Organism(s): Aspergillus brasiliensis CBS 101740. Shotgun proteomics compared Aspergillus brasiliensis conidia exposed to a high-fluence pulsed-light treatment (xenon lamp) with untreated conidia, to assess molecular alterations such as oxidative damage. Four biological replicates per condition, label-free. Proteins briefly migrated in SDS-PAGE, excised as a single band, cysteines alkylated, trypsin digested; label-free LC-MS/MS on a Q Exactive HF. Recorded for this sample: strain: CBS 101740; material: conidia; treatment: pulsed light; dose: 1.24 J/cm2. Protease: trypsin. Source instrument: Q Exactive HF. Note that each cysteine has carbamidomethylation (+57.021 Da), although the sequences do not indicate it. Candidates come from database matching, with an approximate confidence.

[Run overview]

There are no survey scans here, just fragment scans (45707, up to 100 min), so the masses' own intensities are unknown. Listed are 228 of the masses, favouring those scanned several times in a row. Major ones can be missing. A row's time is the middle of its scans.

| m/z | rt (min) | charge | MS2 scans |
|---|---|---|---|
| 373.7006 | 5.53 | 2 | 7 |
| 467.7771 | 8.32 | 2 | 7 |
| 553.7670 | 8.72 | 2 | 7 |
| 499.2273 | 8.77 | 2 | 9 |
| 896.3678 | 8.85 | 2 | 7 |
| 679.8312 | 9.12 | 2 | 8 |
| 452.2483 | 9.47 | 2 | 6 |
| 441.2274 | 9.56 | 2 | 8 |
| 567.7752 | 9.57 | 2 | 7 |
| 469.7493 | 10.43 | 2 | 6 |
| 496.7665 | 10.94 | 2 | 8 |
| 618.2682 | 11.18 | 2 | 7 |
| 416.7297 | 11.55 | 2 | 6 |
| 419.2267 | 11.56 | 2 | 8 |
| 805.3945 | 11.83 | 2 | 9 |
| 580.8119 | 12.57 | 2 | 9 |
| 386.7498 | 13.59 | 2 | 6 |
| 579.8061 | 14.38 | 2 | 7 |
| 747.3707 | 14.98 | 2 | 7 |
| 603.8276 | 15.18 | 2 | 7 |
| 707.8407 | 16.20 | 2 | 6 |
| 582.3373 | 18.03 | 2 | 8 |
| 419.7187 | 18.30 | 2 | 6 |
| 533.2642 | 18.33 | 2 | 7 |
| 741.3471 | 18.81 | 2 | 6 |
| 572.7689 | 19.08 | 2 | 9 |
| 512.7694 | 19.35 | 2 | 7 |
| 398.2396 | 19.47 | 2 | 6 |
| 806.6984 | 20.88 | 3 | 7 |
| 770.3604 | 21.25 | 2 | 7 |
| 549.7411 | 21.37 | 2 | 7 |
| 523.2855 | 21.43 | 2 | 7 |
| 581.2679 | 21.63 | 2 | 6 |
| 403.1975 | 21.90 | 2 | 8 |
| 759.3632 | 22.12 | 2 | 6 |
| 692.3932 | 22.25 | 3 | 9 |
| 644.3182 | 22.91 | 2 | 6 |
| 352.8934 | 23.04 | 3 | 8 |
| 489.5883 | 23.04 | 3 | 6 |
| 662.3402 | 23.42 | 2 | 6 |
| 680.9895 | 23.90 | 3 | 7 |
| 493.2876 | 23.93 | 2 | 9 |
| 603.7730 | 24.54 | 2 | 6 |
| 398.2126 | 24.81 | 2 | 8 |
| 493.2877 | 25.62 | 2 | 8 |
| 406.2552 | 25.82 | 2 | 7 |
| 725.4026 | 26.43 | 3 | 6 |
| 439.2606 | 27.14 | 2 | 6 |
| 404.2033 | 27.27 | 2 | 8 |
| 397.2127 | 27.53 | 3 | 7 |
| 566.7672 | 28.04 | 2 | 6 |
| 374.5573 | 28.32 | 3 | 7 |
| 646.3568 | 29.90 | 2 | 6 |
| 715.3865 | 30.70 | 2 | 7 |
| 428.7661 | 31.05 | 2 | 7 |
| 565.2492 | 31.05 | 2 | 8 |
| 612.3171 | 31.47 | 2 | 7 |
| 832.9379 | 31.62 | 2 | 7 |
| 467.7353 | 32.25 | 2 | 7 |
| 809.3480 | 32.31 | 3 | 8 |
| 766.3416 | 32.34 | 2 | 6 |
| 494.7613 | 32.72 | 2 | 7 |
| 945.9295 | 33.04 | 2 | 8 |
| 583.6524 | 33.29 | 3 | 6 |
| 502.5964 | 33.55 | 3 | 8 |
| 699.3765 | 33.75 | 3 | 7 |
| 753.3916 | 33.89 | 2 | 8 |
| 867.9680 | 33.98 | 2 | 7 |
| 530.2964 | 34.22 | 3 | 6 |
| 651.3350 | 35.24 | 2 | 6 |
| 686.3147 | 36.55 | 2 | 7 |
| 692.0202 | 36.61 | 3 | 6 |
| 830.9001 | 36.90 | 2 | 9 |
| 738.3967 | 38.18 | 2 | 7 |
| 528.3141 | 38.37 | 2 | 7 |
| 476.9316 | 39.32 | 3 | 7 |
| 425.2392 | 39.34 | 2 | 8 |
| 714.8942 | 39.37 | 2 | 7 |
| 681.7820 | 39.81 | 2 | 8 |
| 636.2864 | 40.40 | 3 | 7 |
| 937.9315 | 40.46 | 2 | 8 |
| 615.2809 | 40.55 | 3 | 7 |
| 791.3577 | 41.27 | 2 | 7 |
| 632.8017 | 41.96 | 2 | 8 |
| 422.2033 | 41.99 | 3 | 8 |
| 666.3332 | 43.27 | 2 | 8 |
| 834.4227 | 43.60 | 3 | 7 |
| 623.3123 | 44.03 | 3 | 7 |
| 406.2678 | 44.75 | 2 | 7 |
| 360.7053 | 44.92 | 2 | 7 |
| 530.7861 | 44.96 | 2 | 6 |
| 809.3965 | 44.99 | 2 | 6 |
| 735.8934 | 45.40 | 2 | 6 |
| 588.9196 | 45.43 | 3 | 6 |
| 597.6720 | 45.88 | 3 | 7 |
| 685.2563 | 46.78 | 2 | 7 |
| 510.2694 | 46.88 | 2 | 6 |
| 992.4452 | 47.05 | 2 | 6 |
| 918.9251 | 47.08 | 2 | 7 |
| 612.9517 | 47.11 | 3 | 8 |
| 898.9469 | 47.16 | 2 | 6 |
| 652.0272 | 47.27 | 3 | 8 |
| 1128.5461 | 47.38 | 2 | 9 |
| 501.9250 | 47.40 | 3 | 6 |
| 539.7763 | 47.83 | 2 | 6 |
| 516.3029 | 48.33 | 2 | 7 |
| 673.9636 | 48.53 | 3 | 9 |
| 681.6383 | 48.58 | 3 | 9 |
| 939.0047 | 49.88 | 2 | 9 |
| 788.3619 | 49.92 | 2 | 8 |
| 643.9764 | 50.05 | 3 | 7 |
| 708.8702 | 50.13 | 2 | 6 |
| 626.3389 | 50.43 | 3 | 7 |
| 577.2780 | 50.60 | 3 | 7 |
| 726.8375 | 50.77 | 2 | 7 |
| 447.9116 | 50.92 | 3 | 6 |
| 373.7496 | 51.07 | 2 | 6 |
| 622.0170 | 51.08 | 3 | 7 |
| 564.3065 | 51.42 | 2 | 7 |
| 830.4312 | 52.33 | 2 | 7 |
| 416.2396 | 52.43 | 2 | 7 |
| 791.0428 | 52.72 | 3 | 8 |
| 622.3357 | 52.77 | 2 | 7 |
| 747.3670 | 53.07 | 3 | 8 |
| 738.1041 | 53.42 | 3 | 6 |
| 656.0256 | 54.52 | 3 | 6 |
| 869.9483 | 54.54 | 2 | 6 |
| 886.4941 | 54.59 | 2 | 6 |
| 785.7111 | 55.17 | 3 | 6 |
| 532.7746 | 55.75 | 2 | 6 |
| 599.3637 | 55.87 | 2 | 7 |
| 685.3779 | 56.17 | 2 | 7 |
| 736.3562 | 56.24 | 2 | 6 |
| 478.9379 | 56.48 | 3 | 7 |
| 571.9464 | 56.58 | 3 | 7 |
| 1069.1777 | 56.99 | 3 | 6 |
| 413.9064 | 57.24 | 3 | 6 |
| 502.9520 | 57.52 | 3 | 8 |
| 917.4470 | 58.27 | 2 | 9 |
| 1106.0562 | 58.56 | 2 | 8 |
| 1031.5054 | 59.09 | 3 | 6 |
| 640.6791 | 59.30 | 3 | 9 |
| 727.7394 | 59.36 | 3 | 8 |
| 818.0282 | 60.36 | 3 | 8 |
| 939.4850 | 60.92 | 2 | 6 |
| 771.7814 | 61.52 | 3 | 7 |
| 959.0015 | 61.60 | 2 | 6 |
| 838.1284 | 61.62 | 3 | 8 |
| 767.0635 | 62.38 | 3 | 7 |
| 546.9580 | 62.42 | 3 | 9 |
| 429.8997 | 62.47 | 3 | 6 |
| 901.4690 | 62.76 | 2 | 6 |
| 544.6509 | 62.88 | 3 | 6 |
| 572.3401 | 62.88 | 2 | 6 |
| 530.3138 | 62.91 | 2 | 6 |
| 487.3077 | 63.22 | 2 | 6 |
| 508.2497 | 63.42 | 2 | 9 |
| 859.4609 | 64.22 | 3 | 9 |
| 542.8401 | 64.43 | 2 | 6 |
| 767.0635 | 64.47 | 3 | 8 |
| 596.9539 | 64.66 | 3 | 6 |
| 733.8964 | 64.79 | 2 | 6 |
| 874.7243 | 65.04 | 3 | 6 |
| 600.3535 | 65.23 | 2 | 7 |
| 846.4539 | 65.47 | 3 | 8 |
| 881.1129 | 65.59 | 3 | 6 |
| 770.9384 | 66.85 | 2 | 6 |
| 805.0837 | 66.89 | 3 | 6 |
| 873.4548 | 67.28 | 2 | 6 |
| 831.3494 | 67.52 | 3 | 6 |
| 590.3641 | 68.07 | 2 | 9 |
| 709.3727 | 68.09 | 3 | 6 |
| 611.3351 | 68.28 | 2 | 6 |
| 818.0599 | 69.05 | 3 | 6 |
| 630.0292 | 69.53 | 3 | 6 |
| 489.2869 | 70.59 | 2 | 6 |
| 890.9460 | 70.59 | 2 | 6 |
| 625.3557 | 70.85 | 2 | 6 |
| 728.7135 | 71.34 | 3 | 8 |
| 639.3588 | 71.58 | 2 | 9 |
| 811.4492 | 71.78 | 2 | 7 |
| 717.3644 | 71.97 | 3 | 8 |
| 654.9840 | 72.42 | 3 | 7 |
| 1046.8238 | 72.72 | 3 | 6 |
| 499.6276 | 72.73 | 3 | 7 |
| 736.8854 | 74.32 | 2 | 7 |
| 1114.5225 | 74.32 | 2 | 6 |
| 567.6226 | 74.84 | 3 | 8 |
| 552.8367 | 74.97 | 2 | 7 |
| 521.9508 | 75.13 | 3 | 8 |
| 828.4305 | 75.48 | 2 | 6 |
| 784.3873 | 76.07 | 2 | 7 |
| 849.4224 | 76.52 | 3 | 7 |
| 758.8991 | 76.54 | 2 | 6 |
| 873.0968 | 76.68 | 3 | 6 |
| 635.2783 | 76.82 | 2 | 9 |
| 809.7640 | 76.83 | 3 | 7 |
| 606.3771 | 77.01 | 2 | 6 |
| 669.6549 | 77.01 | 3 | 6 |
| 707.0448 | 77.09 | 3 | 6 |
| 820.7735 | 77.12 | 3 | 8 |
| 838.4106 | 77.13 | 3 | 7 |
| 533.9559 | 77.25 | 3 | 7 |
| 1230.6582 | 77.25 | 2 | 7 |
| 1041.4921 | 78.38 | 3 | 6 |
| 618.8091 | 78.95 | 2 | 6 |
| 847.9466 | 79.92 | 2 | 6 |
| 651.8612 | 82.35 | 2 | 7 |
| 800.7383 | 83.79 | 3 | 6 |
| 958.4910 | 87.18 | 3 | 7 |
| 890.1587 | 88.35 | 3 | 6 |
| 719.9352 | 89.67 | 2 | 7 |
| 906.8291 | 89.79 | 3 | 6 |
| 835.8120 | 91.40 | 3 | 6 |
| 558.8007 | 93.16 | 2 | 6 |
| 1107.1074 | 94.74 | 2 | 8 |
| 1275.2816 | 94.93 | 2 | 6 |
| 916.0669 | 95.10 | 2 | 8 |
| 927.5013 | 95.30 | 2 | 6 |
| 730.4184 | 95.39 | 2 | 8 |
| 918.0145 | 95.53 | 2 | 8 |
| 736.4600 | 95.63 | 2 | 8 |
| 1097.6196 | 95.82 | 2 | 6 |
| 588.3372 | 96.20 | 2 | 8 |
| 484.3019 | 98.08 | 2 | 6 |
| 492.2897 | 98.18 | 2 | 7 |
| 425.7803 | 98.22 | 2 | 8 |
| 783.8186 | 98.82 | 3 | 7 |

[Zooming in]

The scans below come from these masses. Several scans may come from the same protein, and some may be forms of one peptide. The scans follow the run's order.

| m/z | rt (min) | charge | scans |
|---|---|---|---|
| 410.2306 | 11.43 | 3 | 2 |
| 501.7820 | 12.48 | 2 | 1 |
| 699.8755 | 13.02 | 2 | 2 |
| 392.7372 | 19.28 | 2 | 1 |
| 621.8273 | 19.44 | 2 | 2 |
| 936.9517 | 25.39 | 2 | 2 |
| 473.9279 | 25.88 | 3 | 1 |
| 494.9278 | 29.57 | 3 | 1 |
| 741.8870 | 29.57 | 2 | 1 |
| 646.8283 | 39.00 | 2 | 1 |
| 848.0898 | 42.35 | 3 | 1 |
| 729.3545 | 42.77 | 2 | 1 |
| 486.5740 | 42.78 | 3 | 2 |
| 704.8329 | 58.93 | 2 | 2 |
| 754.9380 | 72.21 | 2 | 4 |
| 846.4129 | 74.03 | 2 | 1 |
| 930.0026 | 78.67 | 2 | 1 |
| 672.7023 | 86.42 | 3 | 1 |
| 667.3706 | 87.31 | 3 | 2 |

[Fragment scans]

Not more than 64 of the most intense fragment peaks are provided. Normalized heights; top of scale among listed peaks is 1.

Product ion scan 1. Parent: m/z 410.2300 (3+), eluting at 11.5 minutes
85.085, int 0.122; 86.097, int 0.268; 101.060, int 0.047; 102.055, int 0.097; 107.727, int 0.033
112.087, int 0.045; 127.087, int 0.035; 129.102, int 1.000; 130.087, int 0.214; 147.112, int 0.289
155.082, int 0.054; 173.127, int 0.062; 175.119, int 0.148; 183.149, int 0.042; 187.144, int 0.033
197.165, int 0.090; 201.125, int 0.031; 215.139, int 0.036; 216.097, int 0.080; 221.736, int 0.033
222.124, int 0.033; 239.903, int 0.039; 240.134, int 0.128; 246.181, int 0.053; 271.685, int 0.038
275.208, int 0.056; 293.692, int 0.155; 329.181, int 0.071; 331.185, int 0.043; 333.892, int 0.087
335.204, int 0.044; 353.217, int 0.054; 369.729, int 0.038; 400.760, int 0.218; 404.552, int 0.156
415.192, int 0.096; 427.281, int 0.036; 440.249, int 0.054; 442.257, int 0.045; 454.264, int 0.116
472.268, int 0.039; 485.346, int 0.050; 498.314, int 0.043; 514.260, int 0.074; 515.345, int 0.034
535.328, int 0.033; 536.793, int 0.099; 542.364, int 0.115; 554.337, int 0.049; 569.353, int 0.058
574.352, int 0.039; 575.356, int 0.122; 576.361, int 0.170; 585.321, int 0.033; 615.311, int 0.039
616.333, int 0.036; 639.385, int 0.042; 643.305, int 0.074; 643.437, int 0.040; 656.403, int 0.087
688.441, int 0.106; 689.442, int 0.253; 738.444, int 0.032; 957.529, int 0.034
Fragment assignments:
86.10	imm L/I
102.06	imm E
112.09	imm R-NH3
175.12	y1
293.69	y5²⁺
404.55	prec-NH3³⁺
415.19	b3
427.28	y3-NH3
472.27	y8²⁺
498.31	y4-NH3
514.26	b4
515.35	y4
536.79	y9²⁺
569.35	y5-NH3
615.31	a5
643.31	b5
Putative peptide: REEVEAALRR
Estimated confidence: 99%
From: 6-methylsalicylate decarboxylase (ASPBRDRAFT_35316, A0A1L9U3N5)

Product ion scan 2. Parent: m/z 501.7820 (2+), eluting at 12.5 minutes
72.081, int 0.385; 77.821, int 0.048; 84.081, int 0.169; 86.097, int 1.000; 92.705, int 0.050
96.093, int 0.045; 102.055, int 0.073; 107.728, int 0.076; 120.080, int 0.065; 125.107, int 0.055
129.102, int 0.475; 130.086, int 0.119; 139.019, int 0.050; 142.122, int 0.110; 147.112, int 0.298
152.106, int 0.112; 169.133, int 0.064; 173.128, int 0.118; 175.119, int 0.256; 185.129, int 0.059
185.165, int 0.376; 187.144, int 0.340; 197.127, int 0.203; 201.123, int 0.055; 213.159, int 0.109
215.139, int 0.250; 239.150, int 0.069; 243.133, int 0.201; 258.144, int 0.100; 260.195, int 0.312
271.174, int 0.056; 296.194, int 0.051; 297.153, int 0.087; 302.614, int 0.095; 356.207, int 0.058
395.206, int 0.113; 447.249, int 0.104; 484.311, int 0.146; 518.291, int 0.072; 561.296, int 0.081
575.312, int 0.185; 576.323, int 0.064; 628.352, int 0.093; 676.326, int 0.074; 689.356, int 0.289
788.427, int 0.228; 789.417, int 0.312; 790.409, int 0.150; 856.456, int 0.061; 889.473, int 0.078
Fragment assignments:
72.08	imm V
84.08	imm K-NH3
86.10	imm L/I
129.10	y1-H2O
130.09	y1-NH3
147.11	y1
173.13	int TV-CO
187.14	a2
197.13	b2-H2O
201.12	int TV
215.14	b2
296.19	b3-H2O
447.25	y4
518.29	y5
575.31	y6
689.36	y7
788.43	y8
856.46	b9
889.47	y9
Putative peptide: LTVNGAAQTK
Estimated confidence: 99%
From: Uncharacterized protein (ASPBRDRAFT_201675, A0A1L9U1N3)

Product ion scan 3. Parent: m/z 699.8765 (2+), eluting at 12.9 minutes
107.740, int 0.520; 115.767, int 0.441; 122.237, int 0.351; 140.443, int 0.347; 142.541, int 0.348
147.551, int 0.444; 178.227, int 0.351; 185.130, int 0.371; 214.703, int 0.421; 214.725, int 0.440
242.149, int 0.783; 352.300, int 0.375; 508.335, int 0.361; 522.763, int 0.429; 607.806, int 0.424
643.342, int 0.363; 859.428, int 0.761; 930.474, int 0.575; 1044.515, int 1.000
Fragment assignments:
185.13	b2
242.15	b3
522.76	y9²⁺
607.81	y11²⁺
643.34	y12²⁺
859.43	y7
930.47	y8
1044.52	y9
Putative peptide: LAGLNAANENQKR
Estimated confidence: 99%
From: Dipeptidyl peptidase 3 (ASPBRDRAFT_44409, A0A1L9UIK4)

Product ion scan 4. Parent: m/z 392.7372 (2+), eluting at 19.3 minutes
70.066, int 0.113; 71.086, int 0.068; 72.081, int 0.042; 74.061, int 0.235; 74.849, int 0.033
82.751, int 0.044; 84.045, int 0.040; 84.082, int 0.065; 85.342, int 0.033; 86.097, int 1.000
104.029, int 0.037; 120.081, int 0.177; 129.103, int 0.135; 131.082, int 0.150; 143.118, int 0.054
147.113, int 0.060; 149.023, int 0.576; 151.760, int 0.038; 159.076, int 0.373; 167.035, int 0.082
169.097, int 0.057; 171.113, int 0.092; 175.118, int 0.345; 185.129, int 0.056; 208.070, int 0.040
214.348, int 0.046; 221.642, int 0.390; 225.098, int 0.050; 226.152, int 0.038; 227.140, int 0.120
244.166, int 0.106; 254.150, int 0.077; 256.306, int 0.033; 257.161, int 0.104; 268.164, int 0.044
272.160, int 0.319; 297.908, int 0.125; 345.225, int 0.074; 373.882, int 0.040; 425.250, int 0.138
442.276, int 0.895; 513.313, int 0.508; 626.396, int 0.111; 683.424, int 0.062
Fragment assignments:
70.07	imm P
72.08	imm V
74.06	a1
86.10	imm L/I
131.08	a2
143.12	int GL-CO
159.08	b2
169.10	int AP
171.11	int GL
175.12	y1
185.13	int LA
221.64	y4²⁺
244.17	a3
254.15	b3-H2O
257.16	y5²⁺
268.16	int PAV
272.16	b3
345.23	y3
425.25	y4-NH3
442.28	y4
513.31	y5
626.40	y6
683.42	y7
Putative peptide: TGLAPAVR
Estimated confidence: 99%
From: 6-methylsalicylate decarboxylase (ASPBRDRAFT_35316, A0A1L9U3N5)

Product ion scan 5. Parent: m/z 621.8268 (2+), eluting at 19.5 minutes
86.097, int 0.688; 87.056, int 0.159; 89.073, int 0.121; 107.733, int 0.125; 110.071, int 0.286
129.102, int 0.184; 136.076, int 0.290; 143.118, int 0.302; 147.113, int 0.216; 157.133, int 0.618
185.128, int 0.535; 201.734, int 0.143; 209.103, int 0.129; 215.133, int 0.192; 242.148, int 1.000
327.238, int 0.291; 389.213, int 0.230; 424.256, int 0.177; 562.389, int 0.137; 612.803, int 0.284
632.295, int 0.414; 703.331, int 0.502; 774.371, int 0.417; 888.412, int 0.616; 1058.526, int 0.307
Against scan 3, the neutral mass is about 156.10 Da lighter. The peaks in common include scan 3's b2 and b3. Moved by the same mass: that scan's y7 to 703.33 (y6 here), y8 to 774.37 (y7 here), y9 to 888.41 (y8 here).
Fragment assignments:
86.10	imm L/I
87.06	imm N
129.10	y1-H2O
147.11	y1
157.13	a2
185.13	b2
242.15	b3
389.21	y3
632.30	y5
703.33	y6
774.37	y7
888.41	y8
1058.53	y10
Putative peptide: LAGLNAANENQK
Estimated confidence: 99%
From: Dipeptidyl peptidase 3 (ASPBRDRAFT_44409, A0A1L9UIK4)

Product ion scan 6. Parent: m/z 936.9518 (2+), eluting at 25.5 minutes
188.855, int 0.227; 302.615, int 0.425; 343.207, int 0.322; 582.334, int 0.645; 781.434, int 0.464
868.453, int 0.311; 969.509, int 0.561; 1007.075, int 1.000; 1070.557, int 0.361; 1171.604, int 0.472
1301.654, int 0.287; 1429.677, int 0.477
Fragment assignments:
343.21	y3
582.33	y6
781.43	y9
868.45	y10
969.51	y11
1070.56	y12
1171.60	y13
1429.68	y15
Putative peptide: AADSVEETTTSGAAPAAPAR
Estimated confidence: 90%
From: RCC1-like domain-containing protein (ASPBRDRAFT_38459, A0A1L9UWJ0)

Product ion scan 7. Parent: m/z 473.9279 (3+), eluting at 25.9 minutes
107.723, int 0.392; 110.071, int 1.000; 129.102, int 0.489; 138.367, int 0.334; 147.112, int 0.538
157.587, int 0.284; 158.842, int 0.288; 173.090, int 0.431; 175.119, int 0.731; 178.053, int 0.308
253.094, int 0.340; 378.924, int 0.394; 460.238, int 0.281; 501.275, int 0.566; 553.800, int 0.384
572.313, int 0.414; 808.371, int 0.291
Fragment assignments:
110.07	imm H
173.09	a2
175.12	y1
460.24	y8-NH3²⁺
501.28	y4
553.80	y10²⁺
572.31	y5
Putative peptide: EALAVINHAPTQR
Estimated confidence: 90%
From: RCC1-like domain-containing protein (ASPBRDRAFT_38459, A0A1L9UWJ0)

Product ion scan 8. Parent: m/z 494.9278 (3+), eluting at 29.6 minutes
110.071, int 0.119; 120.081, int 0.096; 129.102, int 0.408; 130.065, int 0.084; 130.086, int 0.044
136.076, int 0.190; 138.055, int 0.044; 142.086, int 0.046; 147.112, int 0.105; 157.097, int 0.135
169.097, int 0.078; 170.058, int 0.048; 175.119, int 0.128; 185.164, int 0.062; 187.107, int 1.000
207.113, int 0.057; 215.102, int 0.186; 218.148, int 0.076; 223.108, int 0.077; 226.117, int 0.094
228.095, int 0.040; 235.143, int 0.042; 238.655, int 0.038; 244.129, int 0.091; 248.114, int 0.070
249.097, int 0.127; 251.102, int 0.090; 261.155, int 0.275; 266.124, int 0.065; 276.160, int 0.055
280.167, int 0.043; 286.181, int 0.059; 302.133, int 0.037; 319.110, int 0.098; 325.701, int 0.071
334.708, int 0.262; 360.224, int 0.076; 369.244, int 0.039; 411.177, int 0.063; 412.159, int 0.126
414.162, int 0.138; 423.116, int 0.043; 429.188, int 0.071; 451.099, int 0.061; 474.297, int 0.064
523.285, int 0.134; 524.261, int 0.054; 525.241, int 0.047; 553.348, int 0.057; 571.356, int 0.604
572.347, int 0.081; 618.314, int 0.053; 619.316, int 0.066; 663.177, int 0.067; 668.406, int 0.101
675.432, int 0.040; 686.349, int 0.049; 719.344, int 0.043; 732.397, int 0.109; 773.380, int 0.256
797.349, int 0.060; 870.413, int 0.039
Fragment assignments:
110.07	imm H
136.08	imm Y
175.12	y1
248.11	b2-H2O
249.10	b2-NH3
266.12	b2
286.18	y5²⁺
325.70	y6-H2O²⁺
334.71	y6²⁺
411.18	b3-H2O
412.16	b3-NH3
429.19	b3
474.30	y4
524.26	b4-H2O
525.24	b4-NH3
553.35	y5-H2O
571.36	y5
668.41	y6
797.35	b7-H2O
Putative peptide: QHYLADSPPTVVR
Estimated confidence: 99%
From: Dipeptidyl peptidase 3 (ASPBRDRAFT_44409, A0A1L9UIK4)

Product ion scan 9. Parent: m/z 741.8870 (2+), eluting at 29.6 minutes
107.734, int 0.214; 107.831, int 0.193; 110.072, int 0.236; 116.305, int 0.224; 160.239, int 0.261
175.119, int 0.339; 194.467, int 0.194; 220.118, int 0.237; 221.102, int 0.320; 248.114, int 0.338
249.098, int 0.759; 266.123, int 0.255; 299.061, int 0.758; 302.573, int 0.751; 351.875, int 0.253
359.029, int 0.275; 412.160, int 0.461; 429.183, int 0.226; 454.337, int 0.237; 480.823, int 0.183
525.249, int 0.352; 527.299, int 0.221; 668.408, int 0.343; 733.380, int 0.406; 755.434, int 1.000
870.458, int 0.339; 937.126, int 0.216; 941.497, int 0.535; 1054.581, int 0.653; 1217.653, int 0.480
The same neutral mass as scan 8, at another charge and at about the same time. The peaks in common include that scan's b2, b3, y1 and y6.
Fragment assignments:
110.07	imm H
175.12	y1
248.11	b2-H2O
249.10	b2-NH3
266.12	b2
412.16	b3-NH3
429.18	b3
525.25	b4-NH3
668.41	y6
733.38	prec-NH3²⁺
755.43	y7
870.46	y8
941.50	y9
1054.58	y10
1217.65	y11
Putative peptide: QHYLADSPPTVVR
Estimated confidence: 99%
From: Dipeptidyl peptidase 3 (ASPBRDRAFT_44409, A0A1L9UIK4)

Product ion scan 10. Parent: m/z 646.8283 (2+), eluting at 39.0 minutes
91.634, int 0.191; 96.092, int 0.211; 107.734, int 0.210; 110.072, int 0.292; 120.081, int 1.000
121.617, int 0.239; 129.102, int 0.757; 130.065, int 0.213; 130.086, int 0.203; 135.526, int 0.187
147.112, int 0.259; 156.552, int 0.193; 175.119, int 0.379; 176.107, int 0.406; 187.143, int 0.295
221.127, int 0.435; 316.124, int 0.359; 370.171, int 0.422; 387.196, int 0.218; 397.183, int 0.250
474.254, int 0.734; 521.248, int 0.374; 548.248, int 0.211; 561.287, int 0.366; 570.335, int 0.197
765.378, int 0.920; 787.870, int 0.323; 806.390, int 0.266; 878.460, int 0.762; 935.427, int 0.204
Fragment assignments:
120.08	imm F
129.10	y1-H2O
130.09	y1-NH3
147.11	y1
316.12	b4
397.18	b5-H2O
474.25	y4
561.29	y5
765.38	y7
878.46	y8
Putative peptide: GSNGVIGFSPETK
Estimated confidence: 99%
From: RCC1-like domain-containing protein (ASPBRDRAFT_38459, A0A1L9UWJ0)

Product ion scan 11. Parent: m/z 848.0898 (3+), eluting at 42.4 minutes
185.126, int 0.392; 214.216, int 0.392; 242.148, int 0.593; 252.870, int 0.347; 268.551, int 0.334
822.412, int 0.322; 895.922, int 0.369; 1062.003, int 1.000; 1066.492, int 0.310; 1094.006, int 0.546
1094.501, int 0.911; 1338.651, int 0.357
Fragment assignments:
185.13	b2
242.15	b3
822.41	y14²⁺
895.92	b17²⁺
1062.00	y19-CH4SO²⁺
1094.01	y19²⁺
1094.50	y19²⁺ iso1
Putative peptide: ALGIPLADM[+15.9949]PSDELVHDEHGRPR with an M+1 precursor
Estimated confidence: 55%
Close rivals: something else 45%
From: RCC1-like domain-containing protein (ASPBRDRAFT_38459, A0A1L9UWJ0), if the peptide is right

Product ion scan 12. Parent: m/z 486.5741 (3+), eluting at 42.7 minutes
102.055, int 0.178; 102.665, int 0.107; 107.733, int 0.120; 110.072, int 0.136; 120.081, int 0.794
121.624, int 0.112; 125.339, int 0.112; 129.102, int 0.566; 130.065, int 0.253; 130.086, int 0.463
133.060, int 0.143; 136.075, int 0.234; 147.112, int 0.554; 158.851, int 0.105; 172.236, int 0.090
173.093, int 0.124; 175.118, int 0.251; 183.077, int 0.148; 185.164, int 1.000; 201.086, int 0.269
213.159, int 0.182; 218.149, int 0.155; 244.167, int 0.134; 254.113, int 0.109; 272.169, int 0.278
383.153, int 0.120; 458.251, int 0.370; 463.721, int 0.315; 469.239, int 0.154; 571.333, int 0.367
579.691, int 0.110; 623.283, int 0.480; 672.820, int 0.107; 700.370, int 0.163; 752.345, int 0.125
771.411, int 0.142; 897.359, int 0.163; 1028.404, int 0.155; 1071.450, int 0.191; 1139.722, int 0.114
Fragment assignments:
102.06	imm E
120.08	imm F
129.10	y1-H2O
130.09	y1-NH3
136.08	imm Y
147.11	y1
185.16	a2
213.16	b2
218.15	y2
463.72	y7²⁺
623.28	y10²⁺
672.82	y11²⁺
Putative peptide: LVFGDYREEMAK
Estimated confidence: 90%
From: Dipeptidyl peptidase 3 (ASPBRDRAFT_44409, A0A1L9UIK4)

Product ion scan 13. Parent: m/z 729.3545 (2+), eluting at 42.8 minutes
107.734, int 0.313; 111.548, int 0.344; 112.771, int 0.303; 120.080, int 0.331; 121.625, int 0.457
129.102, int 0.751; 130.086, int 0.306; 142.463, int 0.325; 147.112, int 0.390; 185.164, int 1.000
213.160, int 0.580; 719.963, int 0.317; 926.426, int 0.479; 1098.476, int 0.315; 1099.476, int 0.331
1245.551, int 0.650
Fragment assignments:
120.08	imm F
129.10	y1-H2O
130.09	y1-NH3
147.11	y1
185.16	a2
213.16	b2
926.43	y7
1098.48	y9
1099.48	y9 iso1
1245.55	y10
Putative peptide: LVFGDYREEMAK
Estimated confidence: 90%
From: Dipeptidyl peptidase 3 (ASPBRDRAFT_44409, A0A1L9UIK4)

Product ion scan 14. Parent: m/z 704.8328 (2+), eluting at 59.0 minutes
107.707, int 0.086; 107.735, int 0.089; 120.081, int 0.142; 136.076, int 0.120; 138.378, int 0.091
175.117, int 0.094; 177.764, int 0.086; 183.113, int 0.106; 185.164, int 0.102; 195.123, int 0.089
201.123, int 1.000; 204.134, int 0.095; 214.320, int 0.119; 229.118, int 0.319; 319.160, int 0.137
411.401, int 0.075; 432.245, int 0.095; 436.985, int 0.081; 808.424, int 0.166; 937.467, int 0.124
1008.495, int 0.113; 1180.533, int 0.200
Fragment assignments:
120.08	imm F
201.12	a2
204.13	y2
229.12	b2
319.16	y3
432.25	y4
808.42	y7
937.47	y8
1008.50	y9
1180.53	y11
Putative peptide: DLGDAETFQLDGK
Estimated confidence: 99%
From: Dipeptidyl peptidase 3 (ASPBRDRAFT_44409, A0A1L9UIK4)

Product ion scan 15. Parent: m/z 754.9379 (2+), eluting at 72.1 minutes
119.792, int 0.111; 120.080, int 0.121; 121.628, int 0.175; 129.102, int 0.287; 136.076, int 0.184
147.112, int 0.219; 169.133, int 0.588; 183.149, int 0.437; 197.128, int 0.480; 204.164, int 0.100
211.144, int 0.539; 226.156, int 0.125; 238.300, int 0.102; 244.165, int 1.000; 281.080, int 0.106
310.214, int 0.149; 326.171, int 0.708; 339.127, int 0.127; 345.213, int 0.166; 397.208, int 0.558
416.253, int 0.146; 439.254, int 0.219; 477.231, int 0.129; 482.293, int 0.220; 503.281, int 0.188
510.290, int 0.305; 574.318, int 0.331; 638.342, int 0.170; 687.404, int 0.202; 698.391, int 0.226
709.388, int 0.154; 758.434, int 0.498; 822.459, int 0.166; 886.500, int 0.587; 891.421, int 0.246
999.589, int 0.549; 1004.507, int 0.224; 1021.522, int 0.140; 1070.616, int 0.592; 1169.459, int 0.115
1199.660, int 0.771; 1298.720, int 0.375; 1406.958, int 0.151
Fragment assignments:
129.10	y1-H2O
147.11	y1
169.13	int PV-CO
183.15	a2
197.13	int PV
211.14	b2
226.16	y2-H2O
244.17	y2
310.21	b3
326.17	int PVE
345.21	y3
397.21	int PVEA
416.25	y4
439.25	b4
482.29	a5
503.28	y5
510.29	b5
574.32	y6
687.40	y7
698.39	y14²⁺
758.43	y8
822.46	b8
886.50	y9
999.59	y10
1070.62	y11
1199.66	y12
1298.72	y13
Putative peptide: IPVEALQALASATPK
Estimated confidence: 99%
From: Dipeptidyl peptidase 3 (ASPBRDRAFT_44409, A0A1L9UIK4)

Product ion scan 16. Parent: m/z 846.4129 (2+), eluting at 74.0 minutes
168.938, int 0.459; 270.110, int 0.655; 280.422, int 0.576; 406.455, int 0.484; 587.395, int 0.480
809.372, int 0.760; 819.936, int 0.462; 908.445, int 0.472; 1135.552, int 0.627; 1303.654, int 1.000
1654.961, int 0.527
Fragment assignments:
270.11	b3-H2O
809.37	y7
908.45	y8
1135.55	y10
1303.65	y12
Putative peptide: [+42.0106]-ASSTPANIVSDSELMK
Estimated confidence: 90%
From: Uncharacterized protein (ASPBRDRAFT_201675, A0A1L9U1N3)

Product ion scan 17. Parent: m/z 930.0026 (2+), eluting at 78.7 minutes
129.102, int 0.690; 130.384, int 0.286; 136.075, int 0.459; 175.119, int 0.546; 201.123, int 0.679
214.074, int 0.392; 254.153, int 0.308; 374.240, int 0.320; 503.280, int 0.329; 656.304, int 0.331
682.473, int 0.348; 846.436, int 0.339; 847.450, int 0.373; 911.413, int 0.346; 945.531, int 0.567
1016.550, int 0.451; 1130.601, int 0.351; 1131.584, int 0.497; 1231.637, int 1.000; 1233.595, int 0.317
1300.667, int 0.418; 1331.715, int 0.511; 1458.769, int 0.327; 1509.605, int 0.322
Fragment assignments:
129.10	y1-H2O
201.12	b2
254.15	b3-H2O
374.24	y4
503.28	y5
945.53	y9
1016.55	y10
1130.60	y11
1231.64	y12
1458.77	y14
Putative peptide: LSAQQVTNAVTEIEGGIK with an M+1 precursor
Estimated confidence: 90%
From: Uncharacterized protein (ASPBRDRAFT_201675, A0A1L9U1N3)

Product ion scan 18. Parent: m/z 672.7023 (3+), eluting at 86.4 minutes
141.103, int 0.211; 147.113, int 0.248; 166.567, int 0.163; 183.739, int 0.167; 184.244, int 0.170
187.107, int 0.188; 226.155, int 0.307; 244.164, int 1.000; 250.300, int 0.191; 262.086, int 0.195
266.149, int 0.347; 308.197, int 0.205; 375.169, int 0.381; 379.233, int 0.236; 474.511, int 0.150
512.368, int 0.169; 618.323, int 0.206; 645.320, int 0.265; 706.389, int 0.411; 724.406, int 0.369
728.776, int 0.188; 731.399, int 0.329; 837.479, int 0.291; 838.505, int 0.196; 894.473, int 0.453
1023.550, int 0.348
Fragment assignments:
141.10	a2
147.11	y1
226.16	y2-H2O
244.16	y2
262.09	int M[+15.9949]N
266.15	b3
308.20	int PPL
375.17	int LM[+15.9949]N
379.23	b4
618.32	y5
645.32	int PFTIAD
706.39	b7-H2O
724.41	b7
731.40	y6
837.48	b8
894.47	y7
1023.55	b10
Putative peptide: APPLPFTIADVYLM[+15.9949]NIPK
Estimated confidence: 98%
From: Uncharacterized protein (ASPBRDRAFT_201675, A0A1L9U1N3)

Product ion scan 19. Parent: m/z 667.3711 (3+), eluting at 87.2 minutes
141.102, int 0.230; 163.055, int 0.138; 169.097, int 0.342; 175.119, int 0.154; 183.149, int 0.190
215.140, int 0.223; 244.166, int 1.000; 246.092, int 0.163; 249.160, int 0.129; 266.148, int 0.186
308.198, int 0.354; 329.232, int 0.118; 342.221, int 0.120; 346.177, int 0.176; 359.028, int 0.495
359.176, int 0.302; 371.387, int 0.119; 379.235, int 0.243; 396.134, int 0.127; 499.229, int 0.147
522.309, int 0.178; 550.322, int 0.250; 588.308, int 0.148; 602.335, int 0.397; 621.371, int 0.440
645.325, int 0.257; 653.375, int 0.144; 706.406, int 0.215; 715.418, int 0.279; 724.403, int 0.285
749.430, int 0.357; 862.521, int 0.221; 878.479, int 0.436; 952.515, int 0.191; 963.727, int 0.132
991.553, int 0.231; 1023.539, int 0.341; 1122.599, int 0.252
Compared with scan 18, the neutral mass is about 15.99 Da lighter. Recurring here: scan 18's b3, b4, b7, b10 and y2. Moved by the same mass: that scan's y5 to 602.34, y6 to 715.42, y7 to 878.48.
Fragment assignments:
141.10	a2
169.10	b2
215.14	int TI
244.17	y2
246.09	int MN
266.15	b3
308.20	int PPL
346.18	int PFT
359.18	int LMN
379.24	b4
602.34	y5
645.33	int PFTIAD
715.42	y6
724.40	b7
878.48	y7
1023.54	b10
Putative peptide: APPLPFTIADVYLMNIPK
Estimated confidence: 99%
From: Uncharacterized protein (ASPBRDRAFT_201675, A0A1L9U1N3)

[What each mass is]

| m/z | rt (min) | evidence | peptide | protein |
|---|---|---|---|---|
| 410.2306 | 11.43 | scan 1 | REEVEAALRR | 6-methylsalicylate decarboxylase (A0A1L9U3N5) |
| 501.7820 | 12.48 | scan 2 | LTVNGAAQTK | Uncharacterized protein (A0A1L9U1N3) |
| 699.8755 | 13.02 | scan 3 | LAGLNAANENQKR | Dipeptidyl peptidase 3 (A0A1L9UIK4) |
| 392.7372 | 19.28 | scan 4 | TGLAPAVR | 6-methylsalicylate decarboxylase (A0A1L9U3N5) |
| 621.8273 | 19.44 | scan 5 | LAGLNAANENQK | Dipeptidyl peptidase 3 (A0A1L9UIK4) |
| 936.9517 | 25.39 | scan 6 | AADSVEETTTSGAAPAAPAR | RCC1-like domain-containing protein (A0A1L9UWJ0) |
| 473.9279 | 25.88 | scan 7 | EALAVINHAPTQR | RCC1-like domain-containing protein (A0A1L9UWJ0) |
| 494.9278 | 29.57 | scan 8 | QHYLADSPPTVVR | Dipeptidyl peptidase 3 (A0A1L9UIK4) |
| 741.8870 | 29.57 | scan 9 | QHYLADSPPTVVR | Dipeptidyl peptidase 3 (A0A1L9UIK4) |
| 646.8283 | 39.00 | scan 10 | GSNGVIGFSPETK | RCC1-like domain-containing protein (A0A1L9UWJ0) |
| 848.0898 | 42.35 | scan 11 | ALGIPLADM[+15.9949]PSDELVHDEHGRPR with an M+1 precursor (uncertain) | RCC1-like domain-containing protein (A0A1L9UWJ0), if the peptide is right |
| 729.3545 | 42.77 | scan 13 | LVFGDYREEMAK | Dipeptidyl peptidase 3 (A0A1L9UIK4) |
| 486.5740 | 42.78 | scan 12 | LVFGDYREEMAK | Dipeptidyl peptidase 3 (A0A1L9UIK4) |
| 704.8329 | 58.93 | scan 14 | DLGDAETFQLDGK | Dipeptidyl peptidase 3 (A0A1L9UIK4) |
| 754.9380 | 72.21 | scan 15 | IPVEALQALASATPK | Dipeptidyl peptidase 3 (A0A1L9UIK4) |
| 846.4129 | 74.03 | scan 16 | [+42.0106]-ASSTPANIVSDSELMK | Uncharacterized protein (A0A1L9U1N3) |
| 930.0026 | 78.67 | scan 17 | LSAQQVTNAVTEIEGGIK with an M+1 precursor | Uncharacterized protein (A0A1L9U1N3) |
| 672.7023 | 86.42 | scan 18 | APPLPFTIADVYLM[+15.9949]NIPK | Uncharacterized protein (A0A1L9U1N3) |
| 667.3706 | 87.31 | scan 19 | APPLPFTIADVYLMNIPK | Uncharacterized protein (A0A1L9U1N3) |

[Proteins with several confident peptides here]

- Scans 1 and 4: 2 peptides of 6-methylsalicylate decarboxylase (ASPBRDRAFT_35316, A0A1L9U3N5). These scans cover residues 239-248 and 259-266 of its 335 residues.
- Scans 2, 16, 17, 18 and 19: 4 peptides of Uncharacterized protein (ASPBRDRAFT_201675, A0A1L9U1N3). These scans cover residues 2-17, 145-162, 571-580 and 697-714 of its 1143 residues.
- Scans 3, 5, 8, 9, 12, 13, 14 and 15: 6 peptides of Dipeptidyl peptidase 3 (ASPBRDRAFT_44409, A0A1L9UIK4). These scans cover residues 7-19, 121-135, 228-240, 248-259 and 266-278 of its 707 residues.
- Scans 6, 7 and 10: 3 peptides of RCC1-like domain-containing protein (ASPBRDRAFT_38459, A0A1L9UWJ0). These scans cover residues 47-66, 73-85 and 241-253 of its 526 residues. Scan 11 may belong here too.